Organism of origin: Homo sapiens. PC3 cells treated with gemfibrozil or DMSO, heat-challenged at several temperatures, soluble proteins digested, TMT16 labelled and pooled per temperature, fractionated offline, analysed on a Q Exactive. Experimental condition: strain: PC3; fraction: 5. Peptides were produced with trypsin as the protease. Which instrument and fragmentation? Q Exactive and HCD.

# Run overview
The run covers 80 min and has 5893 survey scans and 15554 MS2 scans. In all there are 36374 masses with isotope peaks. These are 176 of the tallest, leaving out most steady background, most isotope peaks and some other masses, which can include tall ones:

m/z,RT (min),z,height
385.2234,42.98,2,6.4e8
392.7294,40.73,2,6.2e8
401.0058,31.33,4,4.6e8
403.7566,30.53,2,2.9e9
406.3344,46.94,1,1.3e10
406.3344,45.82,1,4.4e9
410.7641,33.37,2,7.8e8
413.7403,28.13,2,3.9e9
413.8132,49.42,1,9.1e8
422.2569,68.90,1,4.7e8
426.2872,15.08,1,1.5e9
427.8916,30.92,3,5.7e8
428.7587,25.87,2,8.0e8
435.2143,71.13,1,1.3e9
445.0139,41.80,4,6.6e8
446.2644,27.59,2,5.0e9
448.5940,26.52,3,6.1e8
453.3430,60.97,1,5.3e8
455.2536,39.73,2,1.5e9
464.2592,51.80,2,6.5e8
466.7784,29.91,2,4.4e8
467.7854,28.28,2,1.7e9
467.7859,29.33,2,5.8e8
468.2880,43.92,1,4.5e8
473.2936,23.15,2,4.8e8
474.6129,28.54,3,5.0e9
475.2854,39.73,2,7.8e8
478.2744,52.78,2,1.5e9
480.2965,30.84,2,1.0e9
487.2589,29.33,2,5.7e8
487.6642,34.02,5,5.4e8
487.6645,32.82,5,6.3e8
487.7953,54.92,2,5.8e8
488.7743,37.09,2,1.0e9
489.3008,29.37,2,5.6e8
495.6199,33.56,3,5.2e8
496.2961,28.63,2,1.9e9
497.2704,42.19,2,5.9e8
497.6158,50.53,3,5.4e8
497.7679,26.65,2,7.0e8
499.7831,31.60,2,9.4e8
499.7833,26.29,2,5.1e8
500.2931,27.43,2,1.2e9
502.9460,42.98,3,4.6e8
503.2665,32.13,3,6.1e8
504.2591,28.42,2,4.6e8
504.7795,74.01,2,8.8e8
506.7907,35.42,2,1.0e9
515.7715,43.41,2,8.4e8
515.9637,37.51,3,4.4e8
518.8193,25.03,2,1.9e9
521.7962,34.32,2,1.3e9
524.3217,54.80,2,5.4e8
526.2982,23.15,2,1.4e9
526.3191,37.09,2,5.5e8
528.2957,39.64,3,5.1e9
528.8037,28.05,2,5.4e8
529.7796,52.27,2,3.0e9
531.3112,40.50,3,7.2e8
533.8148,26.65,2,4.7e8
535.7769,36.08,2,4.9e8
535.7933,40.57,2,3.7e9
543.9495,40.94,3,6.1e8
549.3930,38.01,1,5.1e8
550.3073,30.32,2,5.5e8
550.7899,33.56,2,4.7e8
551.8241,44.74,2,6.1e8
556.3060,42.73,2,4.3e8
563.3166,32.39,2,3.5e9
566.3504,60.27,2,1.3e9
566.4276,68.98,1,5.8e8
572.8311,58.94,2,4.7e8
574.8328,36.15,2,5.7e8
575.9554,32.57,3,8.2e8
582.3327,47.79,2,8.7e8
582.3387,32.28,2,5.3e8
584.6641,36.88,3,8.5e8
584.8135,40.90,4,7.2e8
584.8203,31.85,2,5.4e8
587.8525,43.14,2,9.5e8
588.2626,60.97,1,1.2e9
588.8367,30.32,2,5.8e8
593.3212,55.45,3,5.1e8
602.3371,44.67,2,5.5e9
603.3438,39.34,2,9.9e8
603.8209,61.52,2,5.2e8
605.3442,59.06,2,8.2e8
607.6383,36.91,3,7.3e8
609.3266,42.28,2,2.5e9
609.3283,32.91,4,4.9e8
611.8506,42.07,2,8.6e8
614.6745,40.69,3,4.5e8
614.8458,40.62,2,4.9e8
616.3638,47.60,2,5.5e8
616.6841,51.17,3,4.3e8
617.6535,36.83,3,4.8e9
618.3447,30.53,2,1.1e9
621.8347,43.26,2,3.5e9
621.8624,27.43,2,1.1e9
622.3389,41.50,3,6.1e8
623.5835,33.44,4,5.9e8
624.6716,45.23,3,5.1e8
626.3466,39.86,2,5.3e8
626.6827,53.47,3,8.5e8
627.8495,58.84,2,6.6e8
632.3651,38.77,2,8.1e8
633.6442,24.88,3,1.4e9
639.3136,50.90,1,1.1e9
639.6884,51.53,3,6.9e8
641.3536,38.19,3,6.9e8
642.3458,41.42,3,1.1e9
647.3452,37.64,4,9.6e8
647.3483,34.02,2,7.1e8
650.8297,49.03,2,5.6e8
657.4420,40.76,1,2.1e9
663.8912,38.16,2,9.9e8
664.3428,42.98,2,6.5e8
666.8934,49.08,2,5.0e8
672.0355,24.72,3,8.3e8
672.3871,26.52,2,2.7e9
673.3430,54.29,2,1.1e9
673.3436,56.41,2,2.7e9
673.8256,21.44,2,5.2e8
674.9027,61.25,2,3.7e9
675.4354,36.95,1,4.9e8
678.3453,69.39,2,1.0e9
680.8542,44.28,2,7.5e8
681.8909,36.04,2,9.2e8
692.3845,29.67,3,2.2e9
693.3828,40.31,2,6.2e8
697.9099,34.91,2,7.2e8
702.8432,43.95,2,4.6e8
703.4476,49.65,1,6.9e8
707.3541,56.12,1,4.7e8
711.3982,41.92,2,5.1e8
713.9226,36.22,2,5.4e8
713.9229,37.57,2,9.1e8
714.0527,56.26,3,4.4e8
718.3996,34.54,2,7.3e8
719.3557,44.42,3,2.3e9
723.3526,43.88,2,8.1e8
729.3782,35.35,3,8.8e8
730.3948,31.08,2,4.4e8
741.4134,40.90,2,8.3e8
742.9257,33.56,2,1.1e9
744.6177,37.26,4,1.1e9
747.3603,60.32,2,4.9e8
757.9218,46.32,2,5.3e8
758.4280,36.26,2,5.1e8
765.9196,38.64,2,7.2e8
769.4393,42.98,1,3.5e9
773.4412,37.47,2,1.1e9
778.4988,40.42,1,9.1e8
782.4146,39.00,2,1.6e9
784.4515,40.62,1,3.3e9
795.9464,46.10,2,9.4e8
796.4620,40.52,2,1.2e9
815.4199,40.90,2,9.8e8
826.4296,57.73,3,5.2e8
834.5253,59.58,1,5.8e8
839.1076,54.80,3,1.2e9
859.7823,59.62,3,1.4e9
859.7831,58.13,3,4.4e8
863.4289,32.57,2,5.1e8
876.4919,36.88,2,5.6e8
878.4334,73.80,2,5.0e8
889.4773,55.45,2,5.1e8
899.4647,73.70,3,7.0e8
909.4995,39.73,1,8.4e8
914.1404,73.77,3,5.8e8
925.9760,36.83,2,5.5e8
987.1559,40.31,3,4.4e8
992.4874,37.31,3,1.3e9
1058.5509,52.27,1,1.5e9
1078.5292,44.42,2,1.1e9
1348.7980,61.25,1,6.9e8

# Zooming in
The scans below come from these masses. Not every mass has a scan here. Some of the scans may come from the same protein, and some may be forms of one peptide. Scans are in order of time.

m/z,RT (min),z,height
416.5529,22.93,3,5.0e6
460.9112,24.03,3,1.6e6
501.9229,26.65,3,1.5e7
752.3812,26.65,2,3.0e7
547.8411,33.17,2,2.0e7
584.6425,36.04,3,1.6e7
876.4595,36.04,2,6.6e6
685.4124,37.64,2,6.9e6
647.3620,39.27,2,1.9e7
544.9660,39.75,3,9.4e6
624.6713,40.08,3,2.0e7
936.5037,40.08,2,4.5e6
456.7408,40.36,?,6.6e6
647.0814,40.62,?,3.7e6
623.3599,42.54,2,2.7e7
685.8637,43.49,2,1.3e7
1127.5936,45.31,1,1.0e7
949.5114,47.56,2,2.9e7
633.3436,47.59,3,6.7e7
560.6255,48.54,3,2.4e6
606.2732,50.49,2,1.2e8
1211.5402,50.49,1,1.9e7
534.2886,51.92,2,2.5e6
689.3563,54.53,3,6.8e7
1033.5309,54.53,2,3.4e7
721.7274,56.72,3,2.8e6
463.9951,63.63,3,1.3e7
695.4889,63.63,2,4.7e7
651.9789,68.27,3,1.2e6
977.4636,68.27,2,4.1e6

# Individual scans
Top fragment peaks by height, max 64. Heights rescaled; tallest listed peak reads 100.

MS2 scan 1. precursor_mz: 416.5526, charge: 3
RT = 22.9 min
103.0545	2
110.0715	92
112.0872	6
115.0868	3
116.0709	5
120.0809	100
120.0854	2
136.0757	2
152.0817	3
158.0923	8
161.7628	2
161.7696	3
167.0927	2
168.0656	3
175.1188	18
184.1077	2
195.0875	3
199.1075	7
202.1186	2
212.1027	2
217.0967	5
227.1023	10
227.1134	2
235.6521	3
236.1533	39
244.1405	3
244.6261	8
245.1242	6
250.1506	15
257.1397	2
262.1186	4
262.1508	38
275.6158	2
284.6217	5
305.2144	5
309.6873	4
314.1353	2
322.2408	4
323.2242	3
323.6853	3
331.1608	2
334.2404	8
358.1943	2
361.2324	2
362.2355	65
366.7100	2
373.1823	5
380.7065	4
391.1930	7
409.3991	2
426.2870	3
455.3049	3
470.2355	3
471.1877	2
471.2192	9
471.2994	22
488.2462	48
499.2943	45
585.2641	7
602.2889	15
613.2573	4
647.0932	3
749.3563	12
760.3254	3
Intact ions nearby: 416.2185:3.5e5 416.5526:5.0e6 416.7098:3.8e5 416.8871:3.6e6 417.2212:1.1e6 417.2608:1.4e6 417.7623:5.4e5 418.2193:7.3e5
Peak identities:
120.08 imm. F
110.07 imm. H
362.24 b1
488.25 y4
499.29 b2
262.15 y2
471.30 a2
175.12 y1
250.15 b2^2
602.29 y5
749.36 y6
227.10 int PE
471.22 y4-NH3
158.09 y1-NH3
244.63 y4^2
334.24 a1
199.11 int PE-CO
391.19 y3
585.26 y5-NH3
245.12 y2-NH3
112.09 imm. R-NH3
305.21 tag ion
373.18 y3-H2O
380.71 b4^2
262.12 int FN
323.69 b3^2
470.24 y4-H2O
244.14 y2-H2O
212.10 int NP
314.14 int PES
184.11 int NP-CO
Sequences that fit:
#1 [TMTpro]-GHFNPESR, very high

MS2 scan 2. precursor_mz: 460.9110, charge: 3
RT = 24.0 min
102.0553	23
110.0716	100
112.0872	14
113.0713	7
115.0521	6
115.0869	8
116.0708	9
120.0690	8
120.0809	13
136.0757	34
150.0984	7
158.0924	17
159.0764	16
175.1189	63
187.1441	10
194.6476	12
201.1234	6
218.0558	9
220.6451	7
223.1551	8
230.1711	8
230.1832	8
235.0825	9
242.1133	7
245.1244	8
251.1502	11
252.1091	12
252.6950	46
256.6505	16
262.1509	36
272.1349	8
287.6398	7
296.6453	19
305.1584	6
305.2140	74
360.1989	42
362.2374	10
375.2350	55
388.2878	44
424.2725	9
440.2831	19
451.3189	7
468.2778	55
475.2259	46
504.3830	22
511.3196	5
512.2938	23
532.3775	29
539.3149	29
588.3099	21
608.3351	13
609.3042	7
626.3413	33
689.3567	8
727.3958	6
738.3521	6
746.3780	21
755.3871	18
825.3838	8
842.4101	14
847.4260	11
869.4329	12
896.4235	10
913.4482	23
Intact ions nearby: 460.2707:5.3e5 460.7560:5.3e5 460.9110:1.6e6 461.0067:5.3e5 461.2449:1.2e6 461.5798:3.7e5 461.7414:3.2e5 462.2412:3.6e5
Peak identities:
110.07 imm. H
305.21 tag ion
175.12 y1
468.28 b1
375.24 y3
262.15 y2
136.08 imm. Y
626.34 b3
539.31 b2
512.29 y4
913.45 y8
102.06 imm. E
440.28 a1
755.39 b4
158.09 y1-NH3
256.65 y4^2
159.08 int AS
842.41 y7
112.09 imm. R-NH3
608.34 b3-H2O
869.43 b5
252.11 int NH
251.15 int HL
896.42 y8-NH3
245.12 y2-NH3
223.16 int HL-CO
825.38 y7-NH3
609.30 y5-NH3
738.35 y6-NH3
305.16 y5-NH3^2
201.12 int LS
727.40 a4
511.32 a2
Sequences that fit:
#1 [TMTpro]-YASENHLSR, very high

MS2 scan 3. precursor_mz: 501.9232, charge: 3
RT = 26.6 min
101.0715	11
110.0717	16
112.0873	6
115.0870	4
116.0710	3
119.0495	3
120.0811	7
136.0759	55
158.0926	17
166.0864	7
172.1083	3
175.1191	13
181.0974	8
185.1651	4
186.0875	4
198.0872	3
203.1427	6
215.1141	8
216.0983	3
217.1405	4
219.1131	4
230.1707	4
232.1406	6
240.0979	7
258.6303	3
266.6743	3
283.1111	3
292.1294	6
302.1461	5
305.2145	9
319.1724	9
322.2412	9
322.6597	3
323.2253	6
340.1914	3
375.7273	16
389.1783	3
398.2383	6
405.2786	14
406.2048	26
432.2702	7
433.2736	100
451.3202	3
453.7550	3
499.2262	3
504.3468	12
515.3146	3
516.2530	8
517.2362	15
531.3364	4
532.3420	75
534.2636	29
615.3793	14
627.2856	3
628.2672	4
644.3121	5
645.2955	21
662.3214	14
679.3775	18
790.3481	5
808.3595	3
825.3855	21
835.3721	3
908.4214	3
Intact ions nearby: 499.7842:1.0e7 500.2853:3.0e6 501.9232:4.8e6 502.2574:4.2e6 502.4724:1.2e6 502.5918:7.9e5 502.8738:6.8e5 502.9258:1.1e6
Peak identities:
433.27 b1
532.34 b2
136.08 imm. Y
534.26 y5
406.20 y4
825.39 y7
645.30 y6-NH3
679.38 b3
158.09 y1-NH3
517.24 y5-NH3
405.28 a1
662.32 y6
615.38 b3-CH4SO
175.12 y1
504.35 a2
101.07 imm. Q
305.21 tag ion
319.17 y3
516.25 y5-H2O
215.11 y2-NH3
292.13 int YQ
112.09 imm. R-NH3
232.14 y2
302.15 y3-NH3
644.31 y6-H2O
198.09 int QS-H2O
515.31 b2-NH3
908.42 y8-CH4SO
389.18 y4-NH3
322.66 y6-H2O^2
808.36 y7-NH3
216.10 int QS
258.63 y5-H2O^2
Sequences that fit:
#1 [TMTpro]-QVM[Oxidation]YQQSSGR, very high

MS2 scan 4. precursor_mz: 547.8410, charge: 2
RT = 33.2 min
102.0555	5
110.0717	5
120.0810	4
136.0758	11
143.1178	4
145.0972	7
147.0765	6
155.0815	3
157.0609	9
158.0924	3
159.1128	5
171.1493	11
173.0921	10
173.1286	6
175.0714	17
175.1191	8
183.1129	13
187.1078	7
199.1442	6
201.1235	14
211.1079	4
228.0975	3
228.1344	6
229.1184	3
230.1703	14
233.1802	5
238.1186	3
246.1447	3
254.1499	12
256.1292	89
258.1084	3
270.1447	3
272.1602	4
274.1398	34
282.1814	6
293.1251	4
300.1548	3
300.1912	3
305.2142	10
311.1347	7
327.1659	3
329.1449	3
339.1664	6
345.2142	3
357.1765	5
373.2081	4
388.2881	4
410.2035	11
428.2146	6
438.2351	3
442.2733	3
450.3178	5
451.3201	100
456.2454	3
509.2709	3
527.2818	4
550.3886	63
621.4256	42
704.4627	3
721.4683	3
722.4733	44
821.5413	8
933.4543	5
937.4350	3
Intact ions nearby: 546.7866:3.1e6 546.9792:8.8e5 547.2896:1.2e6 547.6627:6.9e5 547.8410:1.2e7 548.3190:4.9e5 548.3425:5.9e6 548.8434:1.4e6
Peak identities:
451.32 y1
256.13 b3-H2O
550.39 y2
722.47 y4
621.43 y3
274.14 b3
175.07 b2
201.12 int VT
183.11 int VT-H2O
254.15 int VTA-H2O
171.15 int VV-CO
305.21 tag ion
173.09 int TA
157.06 b2-H2O
821.54 y5
187.11 int SV
145.10 int TA-CO
147.08 a2
173.13 int VT-CO
199.14 int VV
282.18 int VVT-H2O
159.11 int SV-CO
527.28 b6-H2O
272.16 int VTA
373.21 b4
300.19 int VVT
456.25 b5-H2O
345.21 a4
155.08 int TA-H2O
246.14 a3
704.46 y4-H2O
Sequences that fit:
#1 SSVVTAVK[TMTpro], very high

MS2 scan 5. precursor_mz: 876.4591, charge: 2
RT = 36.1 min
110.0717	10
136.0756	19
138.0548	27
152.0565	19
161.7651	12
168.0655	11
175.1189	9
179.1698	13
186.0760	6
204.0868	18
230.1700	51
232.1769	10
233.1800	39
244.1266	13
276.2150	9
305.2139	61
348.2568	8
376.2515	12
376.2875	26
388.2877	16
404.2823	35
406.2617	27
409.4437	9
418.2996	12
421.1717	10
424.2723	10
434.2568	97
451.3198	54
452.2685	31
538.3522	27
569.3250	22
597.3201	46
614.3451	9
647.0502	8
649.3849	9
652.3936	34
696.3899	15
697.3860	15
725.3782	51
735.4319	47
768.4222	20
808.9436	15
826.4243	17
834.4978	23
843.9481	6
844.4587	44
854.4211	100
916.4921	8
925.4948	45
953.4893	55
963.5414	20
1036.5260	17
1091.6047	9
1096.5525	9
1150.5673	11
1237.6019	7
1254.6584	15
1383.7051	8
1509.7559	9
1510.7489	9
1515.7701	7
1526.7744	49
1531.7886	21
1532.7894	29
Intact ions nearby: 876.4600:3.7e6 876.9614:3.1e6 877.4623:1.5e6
Peak identities:
854.42 b4
434.26 b1
305.21 tag ion
953.49 b5
451.32 y1
725.38 b3
735.43 y4-CH4SO
597.32 b2
925.49 a5
844.46 precursor-CH4SO^2
652.39 y3
406.26 a1
538.35 y2
834.50 y5-CH4SO
569.33 a2
963.54 y6-CH4SO
136.08 imm. Y
826.42 a4
1036.53 b6-CH4SO
697.39 a3
1254.66 y8-CH4SO
1150.57 b7-CH4SO
421.17 int YQE
1091.60 y7-CH4SO
1237.60 b8-CH4SO
Sequences that fit:
#1 [TMTpro]-EYQEVM[Oxidation]NSK[TMTpro], very high

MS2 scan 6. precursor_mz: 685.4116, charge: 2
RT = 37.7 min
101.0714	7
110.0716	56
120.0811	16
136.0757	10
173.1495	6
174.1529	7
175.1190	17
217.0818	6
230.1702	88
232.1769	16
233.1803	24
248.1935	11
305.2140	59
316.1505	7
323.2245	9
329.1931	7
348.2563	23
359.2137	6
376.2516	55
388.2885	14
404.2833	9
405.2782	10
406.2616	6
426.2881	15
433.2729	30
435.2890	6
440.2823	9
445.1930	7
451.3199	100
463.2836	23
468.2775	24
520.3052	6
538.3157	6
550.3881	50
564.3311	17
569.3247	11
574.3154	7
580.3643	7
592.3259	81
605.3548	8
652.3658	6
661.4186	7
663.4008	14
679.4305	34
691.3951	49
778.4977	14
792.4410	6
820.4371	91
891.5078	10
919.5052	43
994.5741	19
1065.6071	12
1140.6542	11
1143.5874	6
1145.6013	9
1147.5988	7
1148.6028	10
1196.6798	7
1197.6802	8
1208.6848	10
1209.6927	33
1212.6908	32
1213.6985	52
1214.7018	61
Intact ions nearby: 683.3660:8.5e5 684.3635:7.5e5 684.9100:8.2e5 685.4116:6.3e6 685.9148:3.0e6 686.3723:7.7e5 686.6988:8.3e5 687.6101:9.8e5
Peak identities:
451.32 y1
820.44 b5
592.33 b3
305.21 tag ion
376.25 b1
550.39 y2
691.40 b4
919.51 b6
679.43 y3
463.28 b2
348.26 a1
994.57 y6
564.33 a3
663.40 a4
778.50 y4
891.51 a6
445.19 int SEVE
316.15 int SEV
574.32 b3-H2O
661.42 y3-H2O
217.08 int SE
792.44 a5
435.29 a2
Sequences that fit:
#1 [TMTpro]-ASEVEVK[TMTpro], very high

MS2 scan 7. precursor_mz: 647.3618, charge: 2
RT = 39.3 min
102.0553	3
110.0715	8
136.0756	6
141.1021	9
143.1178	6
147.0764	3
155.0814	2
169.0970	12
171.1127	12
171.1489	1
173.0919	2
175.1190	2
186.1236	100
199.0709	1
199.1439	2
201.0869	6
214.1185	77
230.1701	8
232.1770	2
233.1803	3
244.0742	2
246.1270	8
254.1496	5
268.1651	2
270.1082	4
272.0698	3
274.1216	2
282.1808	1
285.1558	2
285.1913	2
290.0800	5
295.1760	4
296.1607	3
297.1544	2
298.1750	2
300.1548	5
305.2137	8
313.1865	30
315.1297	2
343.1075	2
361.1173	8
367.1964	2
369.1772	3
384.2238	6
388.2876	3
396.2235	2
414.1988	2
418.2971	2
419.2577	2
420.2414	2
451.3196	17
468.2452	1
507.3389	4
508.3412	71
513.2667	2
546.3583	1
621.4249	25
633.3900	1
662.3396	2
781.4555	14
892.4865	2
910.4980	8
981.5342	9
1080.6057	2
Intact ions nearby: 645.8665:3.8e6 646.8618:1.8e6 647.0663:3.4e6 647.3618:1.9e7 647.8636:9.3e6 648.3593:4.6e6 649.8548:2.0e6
Peak identities:
186.12 a2
214.12 b2
508.34 y2
313.19 b3
621.42 y3
451.32 y1
781.46 y4
171.11 int VA
981.53 y6
246.13 int C[Carbamidomethyl]L-CO
305.21 tag ion
910.50 y5
361.12 int AEC[Carbamidomethyl]
143.12 int VA-CO
201.09 int AE
384.22 b4
290.08 int EC[Carbamidomethyl]
300.15 int VAE
295.18 b3-H2O
272.07 int EC[Carbamidomethyl]-H2O
296.16 b3-NH3
102.06 imm. E
892.49 y5-H2O
173.09 int AE-CO
285.19 a3
274.12 int C[Carbamidomethyl]L
343.11 int AEC[Carbamidomethyl]-H2O
1080.61 y7
367.20 b4-NH3
199.14 int VV
513.27 b5
171.15 int VV-CO
Sequences that fit:
#1 NVVAEC[Carbamidomethyl]LGK[TMTpro], very high

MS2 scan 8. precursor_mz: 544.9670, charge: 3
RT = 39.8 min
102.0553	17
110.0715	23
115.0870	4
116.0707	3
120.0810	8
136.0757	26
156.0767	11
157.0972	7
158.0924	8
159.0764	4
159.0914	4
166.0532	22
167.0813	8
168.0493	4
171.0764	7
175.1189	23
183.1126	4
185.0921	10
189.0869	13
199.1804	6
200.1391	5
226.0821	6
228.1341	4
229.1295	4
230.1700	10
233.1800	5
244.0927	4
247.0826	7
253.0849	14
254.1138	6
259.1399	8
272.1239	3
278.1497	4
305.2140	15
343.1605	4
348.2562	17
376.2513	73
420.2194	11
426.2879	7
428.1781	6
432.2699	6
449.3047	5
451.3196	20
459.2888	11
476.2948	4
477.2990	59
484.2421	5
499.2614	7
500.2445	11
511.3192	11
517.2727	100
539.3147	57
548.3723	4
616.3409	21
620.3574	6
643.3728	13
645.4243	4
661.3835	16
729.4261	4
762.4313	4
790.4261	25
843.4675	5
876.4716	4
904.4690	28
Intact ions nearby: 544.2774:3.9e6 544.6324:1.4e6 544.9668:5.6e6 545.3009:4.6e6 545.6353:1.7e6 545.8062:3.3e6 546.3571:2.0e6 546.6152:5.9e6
Peak identities:
517.27 y5
376.25 b1
477.30 b2
904.47 b6
790.43 b5
175.12 y1
616.34 y6
348.26 a1
102.06 imm. E
661.38 b4
305.21 tag ion
643.37 b4-H2O
459.29 b2-H2O
420.22 y4
500.24 y5-NH3
185.09 int PS
259.14 y5^2
158.09 y1-NH3
167.08 int PS-H2O
157.10 int PS-CO
499.26 y5-H2O
428.18 int PSEN
226.08 int EN-H2O
254.11 int PSS-H2O
200.14 int NL-CO
449.30 a2
843.47 y8
762.43 a5
343.16 int PSSA
876.47 a6
244.09 int EN
729.43 y7
159.08 int SA
229.13 y2-NH3
228.13 int NL
272.12 int PSS
Sequences that fit:
#1 [TMTpro]-ATPSENLVPSSAR, very high

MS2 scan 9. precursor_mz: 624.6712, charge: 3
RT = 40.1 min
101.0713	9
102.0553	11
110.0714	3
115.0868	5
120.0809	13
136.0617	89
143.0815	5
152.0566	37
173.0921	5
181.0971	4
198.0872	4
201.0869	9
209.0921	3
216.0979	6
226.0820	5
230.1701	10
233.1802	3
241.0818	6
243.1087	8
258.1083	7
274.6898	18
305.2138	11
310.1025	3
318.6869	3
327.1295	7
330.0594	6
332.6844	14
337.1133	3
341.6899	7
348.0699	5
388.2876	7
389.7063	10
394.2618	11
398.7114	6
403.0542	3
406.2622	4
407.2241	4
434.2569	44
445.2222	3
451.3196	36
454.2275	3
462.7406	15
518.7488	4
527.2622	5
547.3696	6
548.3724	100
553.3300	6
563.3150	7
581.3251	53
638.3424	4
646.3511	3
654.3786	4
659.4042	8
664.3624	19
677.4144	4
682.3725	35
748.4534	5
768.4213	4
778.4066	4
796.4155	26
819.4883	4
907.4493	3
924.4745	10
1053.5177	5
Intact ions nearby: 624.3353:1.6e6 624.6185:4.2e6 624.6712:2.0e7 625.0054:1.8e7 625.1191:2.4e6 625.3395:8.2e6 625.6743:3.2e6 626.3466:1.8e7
Peak identities:
548.37 y2
581.33 b2
434.26 b1
451.32 y1
682.37 b3
796.42 b4
664.36 b3-H2O
274.69 y2^2
120.08 imm. F
305.21 tag ion
102.06 imm. E
924.47 b5
101.07 imm. Q
201.09 int EA
243.11 int NQ
659.40 y3-H2O
563.32 b2-H2O
258.11 int QE
553.33 a2
216.10 int TN
143.08 int AA
1053.52 b6
748.45 y4
115.09 int AA-CO
173.09 int EA-CO
198.09 int TN-H2O
406.26 a1
654.38 a3
778.41 b4-H2O
819.49 y5
677.41 y3
768.42 a4
907.45 b5-NH3
Sequences that fit:
#1 [TMTpro]-EFTNQEAAEPK[TMTpro], very high

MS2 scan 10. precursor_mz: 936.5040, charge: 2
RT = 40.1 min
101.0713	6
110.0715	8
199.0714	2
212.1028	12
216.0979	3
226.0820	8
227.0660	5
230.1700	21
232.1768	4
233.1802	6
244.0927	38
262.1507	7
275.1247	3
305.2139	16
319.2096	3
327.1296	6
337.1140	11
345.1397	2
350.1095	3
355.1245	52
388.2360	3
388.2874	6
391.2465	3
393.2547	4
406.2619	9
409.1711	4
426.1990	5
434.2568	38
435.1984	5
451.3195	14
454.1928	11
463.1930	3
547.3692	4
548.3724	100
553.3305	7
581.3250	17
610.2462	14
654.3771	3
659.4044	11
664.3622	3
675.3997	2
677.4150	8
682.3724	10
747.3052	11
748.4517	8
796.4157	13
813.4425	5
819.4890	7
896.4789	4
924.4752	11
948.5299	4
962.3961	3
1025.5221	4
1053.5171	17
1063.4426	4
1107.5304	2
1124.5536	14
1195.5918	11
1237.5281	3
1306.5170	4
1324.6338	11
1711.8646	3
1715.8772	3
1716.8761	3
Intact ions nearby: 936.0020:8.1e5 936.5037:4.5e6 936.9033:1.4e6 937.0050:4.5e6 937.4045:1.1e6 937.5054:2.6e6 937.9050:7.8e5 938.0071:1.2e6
The same neutral mass as scan 9, at another charge and at about the same time. The peaks in common include that scan's b4, b5, b6, y1, y2, y3, y4 and y5.
Peak identities:
548.37 y2
434.26 b1
1053.52 b6
581.33 b2
305.21 tag ion
451.32 y1
1124.55 b7
796.42 b4
1195.59 b8
1324.63 b9
924.48 b5
659.40 y3-H2O
682.37 b3
406.26 a1
748.45 y4
677.42 y3
819.49 y5
553.33 a2
101.07 imm. Q
1025.52 a6
896.48 a5
948.53 y6
654.38 a3
216.10 int TN
664.36 b3-H2O
1107.53 b7-NH3
Sequences that fit:
#1 [TMTpro]-EFTNQEAAEPK[TMTpro], very high

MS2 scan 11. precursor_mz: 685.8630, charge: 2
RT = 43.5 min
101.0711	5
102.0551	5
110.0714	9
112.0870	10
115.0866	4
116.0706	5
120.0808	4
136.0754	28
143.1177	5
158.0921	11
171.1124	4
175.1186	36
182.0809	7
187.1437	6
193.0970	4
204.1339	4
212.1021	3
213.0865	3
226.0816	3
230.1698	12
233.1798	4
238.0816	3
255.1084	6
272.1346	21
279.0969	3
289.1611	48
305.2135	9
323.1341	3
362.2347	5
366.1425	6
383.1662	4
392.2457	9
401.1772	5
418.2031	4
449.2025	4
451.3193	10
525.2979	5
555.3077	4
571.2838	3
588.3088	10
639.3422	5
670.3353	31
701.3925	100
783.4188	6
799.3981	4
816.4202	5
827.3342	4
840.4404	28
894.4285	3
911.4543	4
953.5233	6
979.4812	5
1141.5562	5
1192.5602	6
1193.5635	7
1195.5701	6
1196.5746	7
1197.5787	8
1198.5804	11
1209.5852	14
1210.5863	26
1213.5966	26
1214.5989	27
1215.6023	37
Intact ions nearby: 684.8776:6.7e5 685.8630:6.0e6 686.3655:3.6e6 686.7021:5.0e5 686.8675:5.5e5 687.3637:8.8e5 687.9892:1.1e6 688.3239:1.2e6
Peak identities:
701.39 y6
289.16 y2
175.12 y1
670.34 b3
840.44 b5
136.08 imm. Y
272.13 y2-NH3
158.09 y1-NH3
588.31 y5
112.09 imm. R-NH3
305.21 tag ion
392.25 b1
783.42 b4
953.52 b6
979.48 y8
816.42 y7
401.18 y3-NH3
102.06 imm. E
143.12 int LG-CO
171.11 int LG
799.40 y7-NH3
418.20 y3
555.31 b2
449.20 int YDLG
279.10 int YD
571.28 y5-NH3
Sequences that fit:
#1 [TMTpro]-SYDLGIENR, very high

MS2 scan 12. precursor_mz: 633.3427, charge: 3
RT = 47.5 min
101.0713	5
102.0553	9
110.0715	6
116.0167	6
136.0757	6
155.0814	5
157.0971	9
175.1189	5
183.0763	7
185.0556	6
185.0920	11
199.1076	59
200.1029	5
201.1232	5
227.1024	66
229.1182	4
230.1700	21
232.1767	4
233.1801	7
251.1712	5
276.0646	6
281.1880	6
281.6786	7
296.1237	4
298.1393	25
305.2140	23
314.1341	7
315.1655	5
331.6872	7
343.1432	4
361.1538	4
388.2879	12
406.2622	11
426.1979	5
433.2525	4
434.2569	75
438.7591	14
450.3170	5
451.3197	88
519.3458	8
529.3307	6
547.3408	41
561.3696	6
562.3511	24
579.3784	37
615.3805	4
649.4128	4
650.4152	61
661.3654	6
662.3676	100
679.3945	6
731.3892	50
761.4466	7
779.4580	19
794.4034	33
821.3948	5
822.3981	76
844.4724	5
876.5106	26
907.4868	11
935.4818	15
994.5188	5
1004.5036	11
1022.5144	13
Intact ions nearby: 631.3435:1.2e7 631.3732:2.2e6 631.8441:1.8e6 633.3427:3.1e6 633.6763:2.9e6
Peak identities:
662.37 b3
451.32 y1
822.40 b4
434.26 b1
227.10 int PE
650.42 y3
199.11 int PE-CO
547.34 b2
579.38 y2
794.40 a4
876.51 y5
298.14 int PEA
562.35 y2-NH3
305.21 tag ion
779.46 y4
935.48 b5
438.76 y5^2
1022.51 b6
1004.50 b6-H2O
406.26 a1
907.49 a5
185.09 int SP
157.10 int SP-CO
102.06 imm. E
519.35 a2
761.45 y4-H2O
314.13 int SPE
281.68 y2-NH3^2
529.33 b2-H2O
276.06 int DC[Carbamidomethyl]
561.37 y2-H2O
101.07 imm. Q
994.52 a6
426.20 int PEAQ
201.12 int LS
200.10 int AQ
229.12 int ID
343.14 int C[Carbamidomethyl]LS-H2O
361.15 int C[Carbamidomethyl]LS
296.12 int SPE-H2O
Sequences that fit:
#1 [TMTpro]-EIDC[Carbamidomethyl]LSPEAQK[TMTpro], very high

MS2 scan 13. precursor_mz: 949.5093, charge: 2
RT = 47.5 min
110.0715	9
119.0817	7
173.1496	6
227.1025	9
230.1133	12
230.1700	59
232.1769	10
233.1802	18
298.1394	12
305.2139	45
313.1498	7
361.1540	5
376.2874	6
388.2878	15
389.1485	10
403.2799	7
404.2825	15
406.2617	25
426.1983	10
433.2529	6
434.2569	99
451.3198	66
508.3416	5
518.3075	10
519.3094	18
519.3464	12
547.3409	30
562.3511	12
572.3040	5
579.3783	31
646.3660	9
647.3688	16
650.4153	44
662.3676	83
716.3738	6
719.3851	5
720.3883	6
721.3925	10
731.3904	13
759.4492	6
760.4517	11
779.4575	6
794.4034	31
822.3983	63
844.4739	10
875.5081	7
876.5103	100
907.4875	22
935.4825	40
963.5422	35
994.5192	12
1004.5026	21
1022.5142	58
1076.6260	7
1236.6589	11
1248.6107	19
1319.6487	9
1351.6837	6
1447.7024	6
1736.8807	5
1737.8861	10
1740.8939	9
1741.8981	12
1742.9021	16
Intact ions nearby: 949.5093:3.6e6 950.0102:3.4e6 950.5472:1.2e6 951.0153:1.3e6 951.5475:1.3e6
Same neutral mass as scan 12, at another charge and at about the same time. The peaks in common include scan 12's b4, b5, b6, y1, y2, y3, y4 and y5.
Peak identities:
876.51 y5
434.26 b1
662.37 b3
451.32 y1
822.40 b4
1022.51 b6
305.21 tag ion
650.42 y3
935.48 b5
963.54 y6
579.38 y2
794.40 a4
547.34 b2
406.26 a1
907.49 a5
1004.50 b6-H2O
1248.61 b8
298.14 int PEA
562.35 y2-NH3
519.35 a2
994.52 a6
1236.66 y8
389.15 int IDC[Carbamidomethyl]
426.20 int PEAQ
227.10 int PE
1319.65 b9
1076.63 y7
1351.68 y9
1447.70 b10
779.46 y4
361.15 int C[Carbamidomethyl]LS
Sequences that fit:
#1 [TMTpro]-EIDC[Carbamidomethyl]LSPEAQK[TMTpro], very high

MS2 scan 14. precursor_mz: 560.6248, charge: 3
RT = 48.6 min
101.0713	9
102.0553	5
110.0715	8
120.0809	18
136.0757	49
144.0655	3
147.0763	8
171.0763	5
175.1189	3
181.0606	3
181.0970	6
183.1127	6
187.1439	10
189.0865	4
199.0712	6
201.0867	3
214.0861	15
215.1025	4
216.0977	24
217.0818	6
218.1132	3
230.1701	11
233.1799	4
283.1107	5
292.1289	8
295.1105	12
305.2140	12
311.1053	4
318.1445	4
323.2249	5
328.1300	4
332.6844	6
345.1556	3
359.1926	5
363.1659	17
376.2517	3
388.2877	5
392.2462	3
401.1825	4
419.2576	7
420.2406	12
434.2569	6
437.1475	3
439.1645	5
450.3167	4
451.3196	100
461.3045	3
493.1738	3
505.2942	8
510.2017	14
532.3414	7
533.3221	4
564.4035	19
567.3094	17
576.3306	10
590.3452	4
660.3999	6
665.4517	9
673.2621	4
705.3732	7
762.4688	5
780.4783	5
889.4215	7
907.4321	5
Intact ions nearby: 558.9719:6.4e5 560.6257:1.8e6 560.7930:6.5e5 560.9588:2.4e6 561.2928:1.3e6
Peak identities:
451.32 y1
136.08 imm. Y
216.10 b2
564.40 y2
120.08 imm. F
363.17 b3
510.20 b4
305.21 tag ion
295.11 int FM[Oxidation]
101.07 imm. Q
665.45 y3
292.13 int YQ
217.08 int DT
199.07 b2-NH3
283.11 int M[Oxidation]Y-CO
439.16 int M[Oxidation]YQ
780.48 y4
762.47 y4-H2O
189.09 int DT-CO
215.10 int VD
673.26 b5
311.11 int M[Oxidation]Y
493.17 b4-NH3
345.16 b3-H2O
Sequences that fit:
#1 TNFM[Oxidation]YQVDTLK[TMTpro], very high

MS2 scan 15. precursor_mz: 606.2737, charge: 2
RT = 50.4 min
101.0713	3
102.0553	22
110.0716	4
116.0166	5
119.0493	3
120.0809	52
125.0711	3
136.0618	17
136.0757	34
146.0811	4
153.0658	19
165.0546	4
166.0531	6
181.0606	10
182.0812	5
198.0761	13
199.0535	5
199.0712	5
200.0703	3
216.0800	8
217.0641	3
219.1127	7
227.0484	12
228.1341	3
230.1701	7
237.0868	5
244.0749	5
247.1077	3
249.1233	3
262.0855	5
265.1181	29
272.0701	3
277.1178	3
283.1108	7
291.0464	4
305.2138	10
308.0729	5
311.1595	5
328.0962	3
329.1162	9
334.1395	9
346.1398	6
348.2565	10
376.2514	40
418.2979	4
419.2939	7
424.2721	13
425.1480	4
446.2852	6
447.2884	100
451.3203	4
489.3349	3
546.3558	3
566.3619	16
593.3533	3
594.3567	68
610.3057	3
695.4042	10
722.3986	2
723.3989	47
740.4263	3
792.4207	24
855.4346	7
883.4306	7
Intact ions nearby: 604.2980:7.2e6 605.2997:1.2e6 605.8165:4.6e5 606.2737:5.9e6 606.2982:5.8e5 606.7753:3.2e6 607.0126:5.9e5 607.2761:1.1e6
Peak identities:
447.29 b2
594.36 b3
120.08 imm. F
723.40 b4
376.25 b1
136.08 imm. Y
265.12 y2-CH4SO
102.06 imm. E
566.36 a3
695.40 a4
348.26 a1
305.21 tag ion
329.12 y2
855.43 a5
419.29 a2
883.43 b5
219.11 int AF
182.08 y1
308.07 int C[Carbamidomethyl]M[Oxidation]
425.15 y3-CH4SO
277.12 int FE
249.12 int FE-CO
Sequences that fit:
#1 [TMTpro]-AAFEC[Carbamidomethyl]M[Oxidation]Y, very high

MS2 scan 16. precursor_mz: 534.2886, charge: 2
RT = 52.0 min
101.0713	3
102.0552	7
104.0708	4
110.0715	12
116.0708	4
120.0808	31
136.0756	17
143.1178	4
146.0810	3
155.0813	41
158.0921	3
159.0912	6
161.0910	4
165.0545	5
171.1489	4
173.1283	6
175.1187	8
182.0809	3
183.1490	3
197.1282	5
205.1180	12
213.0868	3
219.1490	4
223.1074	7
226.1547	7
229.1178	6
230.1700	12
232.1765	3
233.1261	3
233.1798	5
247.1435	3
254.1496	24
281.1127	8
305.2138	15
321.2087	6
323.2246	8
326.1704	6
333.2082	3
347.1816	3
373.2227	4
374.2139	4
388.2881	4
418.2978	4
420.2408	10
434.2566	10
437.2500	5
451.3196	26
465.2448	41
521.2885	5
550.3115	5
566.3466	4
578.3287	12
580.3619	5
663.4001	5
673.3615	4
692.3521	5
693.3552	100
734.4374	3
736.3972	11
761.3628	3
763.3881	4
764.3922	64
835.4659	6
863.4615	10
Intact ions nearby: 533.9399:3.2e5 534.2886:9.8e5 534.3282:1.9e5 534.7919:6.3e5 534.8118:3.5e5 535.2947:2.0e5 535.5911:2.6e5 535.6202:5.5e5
Peak identities:
693.36 b3
764.39 b4
465.24 b1
305.21 tag ion
205.12 y2
578.33 b2
736.40 a4
863.46 b5
835.47 a5
437.25 a1
Sequences that fit:
#1 [TMTpro]-C[Carbamidomethyl]LDAVVS, high

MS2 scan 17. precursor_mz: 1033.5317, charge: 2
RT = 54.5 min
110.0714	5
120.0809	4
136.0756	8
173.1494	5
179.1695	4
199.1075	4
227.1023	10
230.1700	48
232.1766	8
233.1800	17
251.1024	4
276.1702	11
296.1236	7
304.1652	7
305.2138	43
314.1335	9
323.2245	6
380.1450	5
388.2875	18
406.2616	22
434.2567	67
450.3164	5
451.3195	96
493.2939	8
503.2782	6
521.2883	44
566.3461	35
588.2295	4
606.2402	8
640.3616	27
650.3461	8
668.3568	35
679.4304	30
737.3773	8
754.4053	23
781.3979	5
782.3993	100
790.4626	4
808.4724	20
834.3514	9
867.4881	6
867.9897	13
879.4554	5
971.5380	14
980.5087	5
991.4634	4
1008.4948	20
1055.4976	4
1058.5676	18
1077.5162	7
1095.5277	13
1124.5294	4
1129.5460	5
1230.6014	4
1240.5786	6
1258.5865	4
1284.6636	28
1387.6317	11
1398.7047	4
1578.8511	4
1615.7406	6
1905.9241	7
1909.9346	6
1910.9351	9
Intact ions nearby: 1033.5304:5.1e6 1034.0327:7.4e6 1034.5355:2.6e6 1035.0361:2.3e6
Peak identities:
782.40 b4
451.32 y1
434.26 b1
521.29 b2
305.21 tag ion
566.35 y2
668.36 b3
679.43 y3
1284.66 y8
640.36 a3
754.41 a4
406.26 a1
1008.49 b6
808.47 y4
1058.57 y6
971.54 y5
1095.53 b7
1387.63 b9
227.10 int PE
314.13 int PES
650.35 b3-H2O
493.29 a2
606.24 int PESYE
136.08 imm. Y
1077.52 b7-H2O
296.12 int PES-H2O
1615.74 b11
503.28 b2-H2O
1240.58 b8-H2O
380.15 int ESY
879.46 b5
1398.70 y9
199.11 int PE-CO
991.46 b6-NH3
120.08 imm. F
251.10 int SY
790.46 y4-H2O
1258.59 b8
1230.60 a8
Sequences that fit:
#1 [TMTpro]-ESFNPESYELDK[TMTpro], very high

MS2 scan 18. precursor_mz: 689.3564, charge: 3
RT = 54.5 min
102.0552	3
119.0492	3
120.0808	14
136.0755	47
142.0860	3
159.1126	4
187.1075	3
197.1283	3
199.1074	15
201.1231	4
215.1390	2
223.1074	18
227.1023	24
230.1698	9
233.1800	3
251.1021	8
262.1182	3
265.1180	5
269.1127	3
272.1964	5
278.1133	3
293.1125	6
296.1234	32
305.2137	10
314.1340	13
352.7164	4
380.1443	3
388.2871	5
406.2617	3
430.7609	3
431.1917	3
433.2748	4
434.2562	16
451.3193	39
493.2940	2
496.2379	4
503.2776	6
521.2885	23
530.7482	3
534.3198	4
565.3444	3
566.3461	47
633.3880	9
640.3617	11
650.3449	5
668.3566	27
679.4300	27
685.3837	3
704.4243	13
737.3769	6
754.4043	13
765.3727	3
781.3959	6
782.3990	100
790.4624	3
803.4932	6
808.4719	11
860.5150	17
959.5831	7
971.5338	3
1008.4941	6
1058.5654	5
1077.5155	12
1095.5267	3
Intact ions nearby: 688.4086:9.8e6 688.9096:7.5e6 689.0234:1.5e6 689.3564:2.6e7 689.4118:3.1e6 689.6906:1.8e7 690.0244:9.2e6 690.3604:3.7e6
Same neutral mass as scan 17, at another charge and at about the same time. Recurring here: scan 17's b6, b7, y1, y2, y3, y4, y5 and y6.
Peak identities:
782.40 b4
566.35 y2
136.08 imm. Y
451.32 y1
296.12 int PES-H2O
668.36 b3
679.43 y3
227.10 int PE
521.29 b2
223.11 int SY-CO
434.26 b1
199.11 int PE-CO
120.08 imm. F
754.40 a4
314.13 int PES
1077.52 b7-H2O
640.36 a3
808.47 y4
305.21 tag ion
251.10 int SY
293.11 int YE
1008.49 b6
503.28 b2-H2O
265.12 int YE-CO
650.34 b3-H2O
1058.57 y6
380.14 int ESY
765.37 b4-NH3
1095.53 b7
102.06 imm. E
971.53 y5
790.46 y4-H2O
406.26 a1
262.12 int FN
493.29 a2
Sequences that fit:
#1 [TMTpro]-ESFNPESYELDK[TMTpro], very high

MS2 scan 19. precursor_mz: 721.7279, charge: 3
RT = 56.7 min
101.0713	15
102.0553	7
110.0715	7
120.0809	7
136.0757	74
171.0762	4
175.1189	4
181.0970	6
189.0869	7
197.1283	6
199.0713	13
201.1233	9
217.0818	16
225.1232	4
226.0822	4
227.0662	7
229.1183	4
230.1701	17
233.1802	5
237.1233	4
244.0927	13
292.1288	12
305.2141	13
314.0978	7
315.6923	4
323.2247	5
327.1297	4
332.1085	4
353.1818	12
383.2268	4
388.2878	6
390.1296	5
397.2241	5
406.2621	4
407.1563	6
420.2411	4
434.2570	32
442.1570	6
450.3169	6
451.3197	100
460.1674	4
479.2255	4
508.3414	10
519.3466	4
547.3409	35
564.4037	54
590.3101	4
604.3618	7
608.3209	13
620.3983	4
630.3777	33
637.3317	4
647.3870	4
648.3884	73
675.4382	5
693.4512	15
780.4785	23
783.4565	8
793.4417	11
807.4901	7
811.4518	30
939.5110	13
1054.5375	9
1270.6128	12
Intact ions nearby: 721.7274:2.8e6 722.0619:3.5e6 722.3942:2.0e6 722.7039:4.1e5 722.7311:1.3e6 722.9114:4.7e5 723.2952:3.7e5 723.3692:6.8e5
Peak identities:
451.32 y1
136.08 imm. Y
648.39 b3
564.40 y2
547.34 b2
630.38 b3-H2O
434.26 b1
811.45 b4
780.48 y4
217.08 int N[Deamidated]T
693.45 y3
101.07 imm. Q
939.51 b5
244.09 int QN[Deamidated]
199.07 int N[Deamidated]T-H2O
305.21 tag ion
292.13 int YQ
1270.61 b8
793.44 b4-H2O
201.12 int LS
1054.54 b6
783.46 a4
189.09 int N[Deamidated]T-CO
314.10 int N[Deamidated]TD-H2O
102.06 imm. E
407.16 int YQN[Deamidated]
675.44 y3-H2O
519.35 a2
620.40 a3
460.17 int QN[Deamidated]TD
332.11 int N[Deamidated]TD
229.12 int DL
406.26 a1
Sequences that fit:
#1 [TMTpro]-ELTYQN[Deamidated]TDLSEIK[TMTpro], very high

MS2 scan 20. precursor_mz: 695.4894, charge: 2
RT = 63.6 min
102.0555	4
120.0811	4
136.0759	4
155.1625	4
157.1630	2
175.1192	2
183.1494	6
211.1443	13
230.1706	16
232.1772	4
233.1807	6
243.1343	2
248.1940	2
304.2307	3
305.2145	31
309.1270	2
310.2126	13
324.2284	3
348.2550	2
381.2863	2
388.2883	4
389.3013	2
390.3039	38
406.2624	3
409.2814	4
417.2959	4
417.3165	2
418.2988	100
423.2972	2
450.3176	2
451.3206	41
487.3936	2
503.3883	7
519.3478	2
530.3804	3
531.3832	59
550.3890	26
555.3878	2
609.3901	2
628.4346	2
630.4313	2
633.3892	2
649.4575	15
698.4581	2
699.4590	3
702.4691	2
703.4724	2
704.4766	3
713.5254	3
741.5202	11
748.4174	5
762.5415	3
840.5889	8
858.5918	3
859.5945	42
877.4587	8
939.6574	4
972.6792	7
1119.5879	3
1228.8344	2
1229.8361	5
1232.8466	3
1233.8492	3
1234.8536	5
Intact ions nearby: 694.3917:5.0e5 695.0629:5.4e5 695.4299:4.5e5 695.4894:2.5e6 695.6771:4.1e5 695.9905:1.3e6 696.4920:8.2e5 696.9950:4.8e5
Peak identities:
418.30 b1
531.38 b2
859.59 y5
451.32 y1
390.30 a1
305.21 tag ion
550.39 y2
649.46 y3
310.21 int PLV
211.14 int IP
741.52 b4
840.59 b5
972.68 y6
503.39 a2
183.15 int IP-CO
409.28 int PLVV
939.66 b6
713.53 a4
762.54 y4
324.23 int IPL
628.43 b3
423.30 int IPLV
Sequences that fit:
#1 [TMTpro]-IIPLVVK[TMTpro], very high

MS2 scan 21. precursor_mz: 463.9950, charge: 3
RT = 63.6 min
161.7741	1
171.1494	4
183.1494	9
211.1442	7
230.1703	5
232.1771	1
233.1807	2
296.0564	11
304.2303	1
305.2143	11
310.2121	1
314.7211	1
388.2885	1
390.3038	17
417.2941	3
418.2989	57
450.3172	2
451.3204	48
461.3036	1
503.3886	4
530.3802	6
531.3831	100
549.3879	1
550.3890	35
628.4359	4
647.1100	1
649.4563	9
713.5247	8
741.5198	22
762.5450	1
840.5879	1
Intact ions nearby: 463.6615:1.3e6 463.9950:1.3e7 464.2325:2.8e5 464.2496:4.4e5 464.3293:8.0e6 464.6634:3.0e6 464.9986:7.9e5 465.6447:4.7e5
Same neutral mass as scan 20, in a different charge state and at about the same time. Recurring here: scan 20's b2, b3, b4, b5, y1, y2, y3 and y4.
Peak identities:
531.38 b2
418.30 b1
451.32 y1
550.39 y2
741.52 b4
390.30 a1
305.21 tag ion
649.46 y3
183.15 int IP-CO
713.52 a4
211.14 int IP
503.39 a2
628.44 b3
840.59 b5
762.55 y4
310.21 int PLV
Sequences that fit:
#1 [TMTpro]-IIPLVVK[TMTpro], very high

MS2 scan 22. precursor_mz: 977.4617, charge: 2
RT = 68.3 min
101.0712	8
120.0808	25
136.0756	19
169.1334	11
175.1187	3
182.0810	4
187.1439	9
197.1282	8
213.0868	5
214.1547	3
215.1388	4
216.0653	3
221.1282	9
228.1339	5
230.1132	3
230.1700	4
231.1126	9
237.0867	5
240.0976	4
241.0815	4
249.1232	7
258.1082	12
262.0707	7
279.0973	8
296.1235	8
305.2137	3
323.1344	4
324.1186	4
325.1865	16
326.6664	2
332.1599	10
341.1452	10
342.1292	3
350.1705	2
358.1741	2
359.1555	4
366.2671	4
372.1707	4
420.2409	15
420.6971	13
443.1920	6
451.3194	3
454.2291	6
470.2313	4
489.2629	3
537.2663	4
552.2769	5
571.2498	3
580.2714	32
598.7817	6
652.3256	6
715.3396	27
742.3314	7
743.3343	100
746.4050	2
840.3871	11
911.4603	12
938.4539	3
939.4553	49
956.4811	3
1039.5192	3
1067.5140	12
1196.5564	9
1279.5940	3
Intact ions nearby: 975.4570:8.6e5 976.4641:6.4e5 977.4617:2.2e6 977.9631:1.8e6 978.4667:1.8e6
Peak identities:
743.33 b3
939.46 b5
580.27 b2
715.34 a3
120.08 imm. F
136.08 imm. Y
325.19 int PVQ
420.24 b1
1067.51 b6
258.11 int QE
911.46 a5
840.39 b4
169.13 int PV-CO
341.15 int QET-H2O
332.16 int TFT-H2O
187.14 int TI-CO
231.11 int TF-H2O
1196.56 b7
221.13 int TF-CO
279.10 y2-NH3
197.13 int PV
101.07 imm. Q
296.12 y2
249.12 int TF
454.23 int PVQE
552.28 a2
228.13 int VQ
215.14 int TI
240.10 int QE-H2O
359.16 int QET
182.08 y1
1279.59 b8-H2O
230.11 int QE-CO
305.21 tag ion
1039.52 a6
350.17 int TFT
Sequences that fit:
#1 [TMTpro]-DC[Carbamidomethyl]YPVQETFTINY, very high

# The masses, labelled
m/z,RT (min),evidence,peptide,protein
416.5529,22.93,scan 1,[TMTpro]-GHFNPESR,LRRFIP1
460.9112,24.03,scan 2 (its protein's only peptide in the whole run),[TMTpro]-YASENHLSR,TM4SF1 (rests on one peptide)
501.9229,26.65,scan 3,[TMTpro]-QVM[Oxidation]YQQSSGR,EPDR1
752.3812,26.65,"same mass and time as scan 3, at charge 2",[TMTpro]-QVM[Oxidation]YQQSSGR,EPDR1
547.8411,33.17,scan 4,SSVVTAVK[TMTpro],CAND1
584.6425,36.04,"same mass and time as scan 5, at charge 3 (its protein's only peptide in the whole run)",[TMTpro]-EYQEVM[Oxidation]NSK[TMTpro],"KRT83 (or a close relative), a contaminant (rests on one peptide)"
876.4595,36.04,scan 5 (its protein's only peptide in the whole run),[TMTpro]-EYQEVM[Oxidation]NSK[TMTpro],"KRT83 (or a close relative), a contaminant (rests on one peptide)"
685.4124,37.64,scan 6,[TMTpro]-ASEVEVK[TMTpro],LRRFIP1
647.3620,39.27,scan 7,NVVAEC[Carbamidomethyl]LGK[TMTpro],CAND1
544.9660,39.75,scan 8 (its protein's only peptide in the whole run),[TMTpro]-ATPSENLVPSSAR,CPSF7 (rests on one peptide)
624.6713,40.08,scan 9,[TMTpro]-EFTNQEAAEPK[TMTpro],LRRFIP1
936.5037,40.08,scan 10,[TMTpro]-EFTNQEAAEPK[TMTpro],LRRFIP1
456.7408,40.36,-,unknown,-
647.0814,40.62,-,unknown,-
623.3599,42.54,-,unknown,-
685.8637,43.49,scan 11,[TMTpro]-SYDLGIENR,IDH1
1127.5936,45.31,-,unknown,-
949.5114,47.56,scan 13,[TMTpro]-EIDC[Carbamidomethyl]LSPEAQK[TMTpro],LRRFIP1
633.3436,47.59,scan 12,[TMTpro]-EIDC[Carbamidomethyl]LSPEAQK[TMTpro],LRRFIP1
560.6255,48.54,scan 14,TNFM[Oxidation]YQVDTLK[TMTpro],LRRFIP1
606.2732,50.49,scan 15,[TMTpro]-AAFEC[Carbamidomethyl]M[Oxidation]Y,CAND1 (or a close relative)
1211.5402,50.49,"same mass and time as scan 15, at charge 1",[TMTpro]-AAFEC[Carbamidomethyl]M[Oxidation]Y,CAND1 (or a close relative)
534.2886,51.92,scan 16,[TMTpro]-C[Carbamidomethyl]LDAVVS,CAND1
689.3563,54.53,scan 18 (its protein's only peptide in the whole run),[TMTpro]-ESFNPESYELDK[TMTpro],SEPHS1 (rests on one peptide)
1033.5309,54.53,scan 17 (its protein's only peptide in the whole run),[TMTpro]-ESFNPESYELDK[TMTpro],SEPHS1 (rests on one peptide)
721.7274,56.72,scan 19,[TMTpro]-ELTYQN[Deamidated]TDLSEIK[TMTpro],LRRFIP1
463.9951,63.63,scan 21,[TMTpro]-IIPLVVK[TMTpro],CAND1 (or a close relative)
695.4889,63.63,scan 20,[TMTpro]-IIPLVVK[TMTpro],CAND1 (or a close relative)
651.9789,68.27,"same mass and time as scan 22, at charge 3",[TMTpro]-DC[Carbamidomethyl]YPVQETFTINY,EPDR1
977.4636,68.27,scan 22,[TMTpro]-DC[Carbamidomethyl]YPVQETFTINY,EPDR1

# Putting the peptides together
- Scans 1, 6, 9, 10, 12, 13, 14 and 19: 6 peptides of Leucine-rich repeat flightless-interacting protein 1 (LRRFIP1, Q32MZ4). These scans cover residues 11-21, 186-196, 299-305, 475-485, 594-606 and 782-789 of its 808 residues.
- Scans 3 and 22: 2 peptides of Mammalian ependymin-related protein 1 (EPDR1, Q9UM22). These scans cover residues 52-61 and 171-183 of its 224 residues.
- Scans 4, 7, 15, 16, 20 and 21: 5 peptides of Cullin-associated NEDD8-dissociated protein 1 (CAND1, Q86VP6). These scans cover residues 256-262, 356-362, 949-957, 983-990 and 1084-1090 of its 1230 residues. 2 of the peptides could also come from a close relative.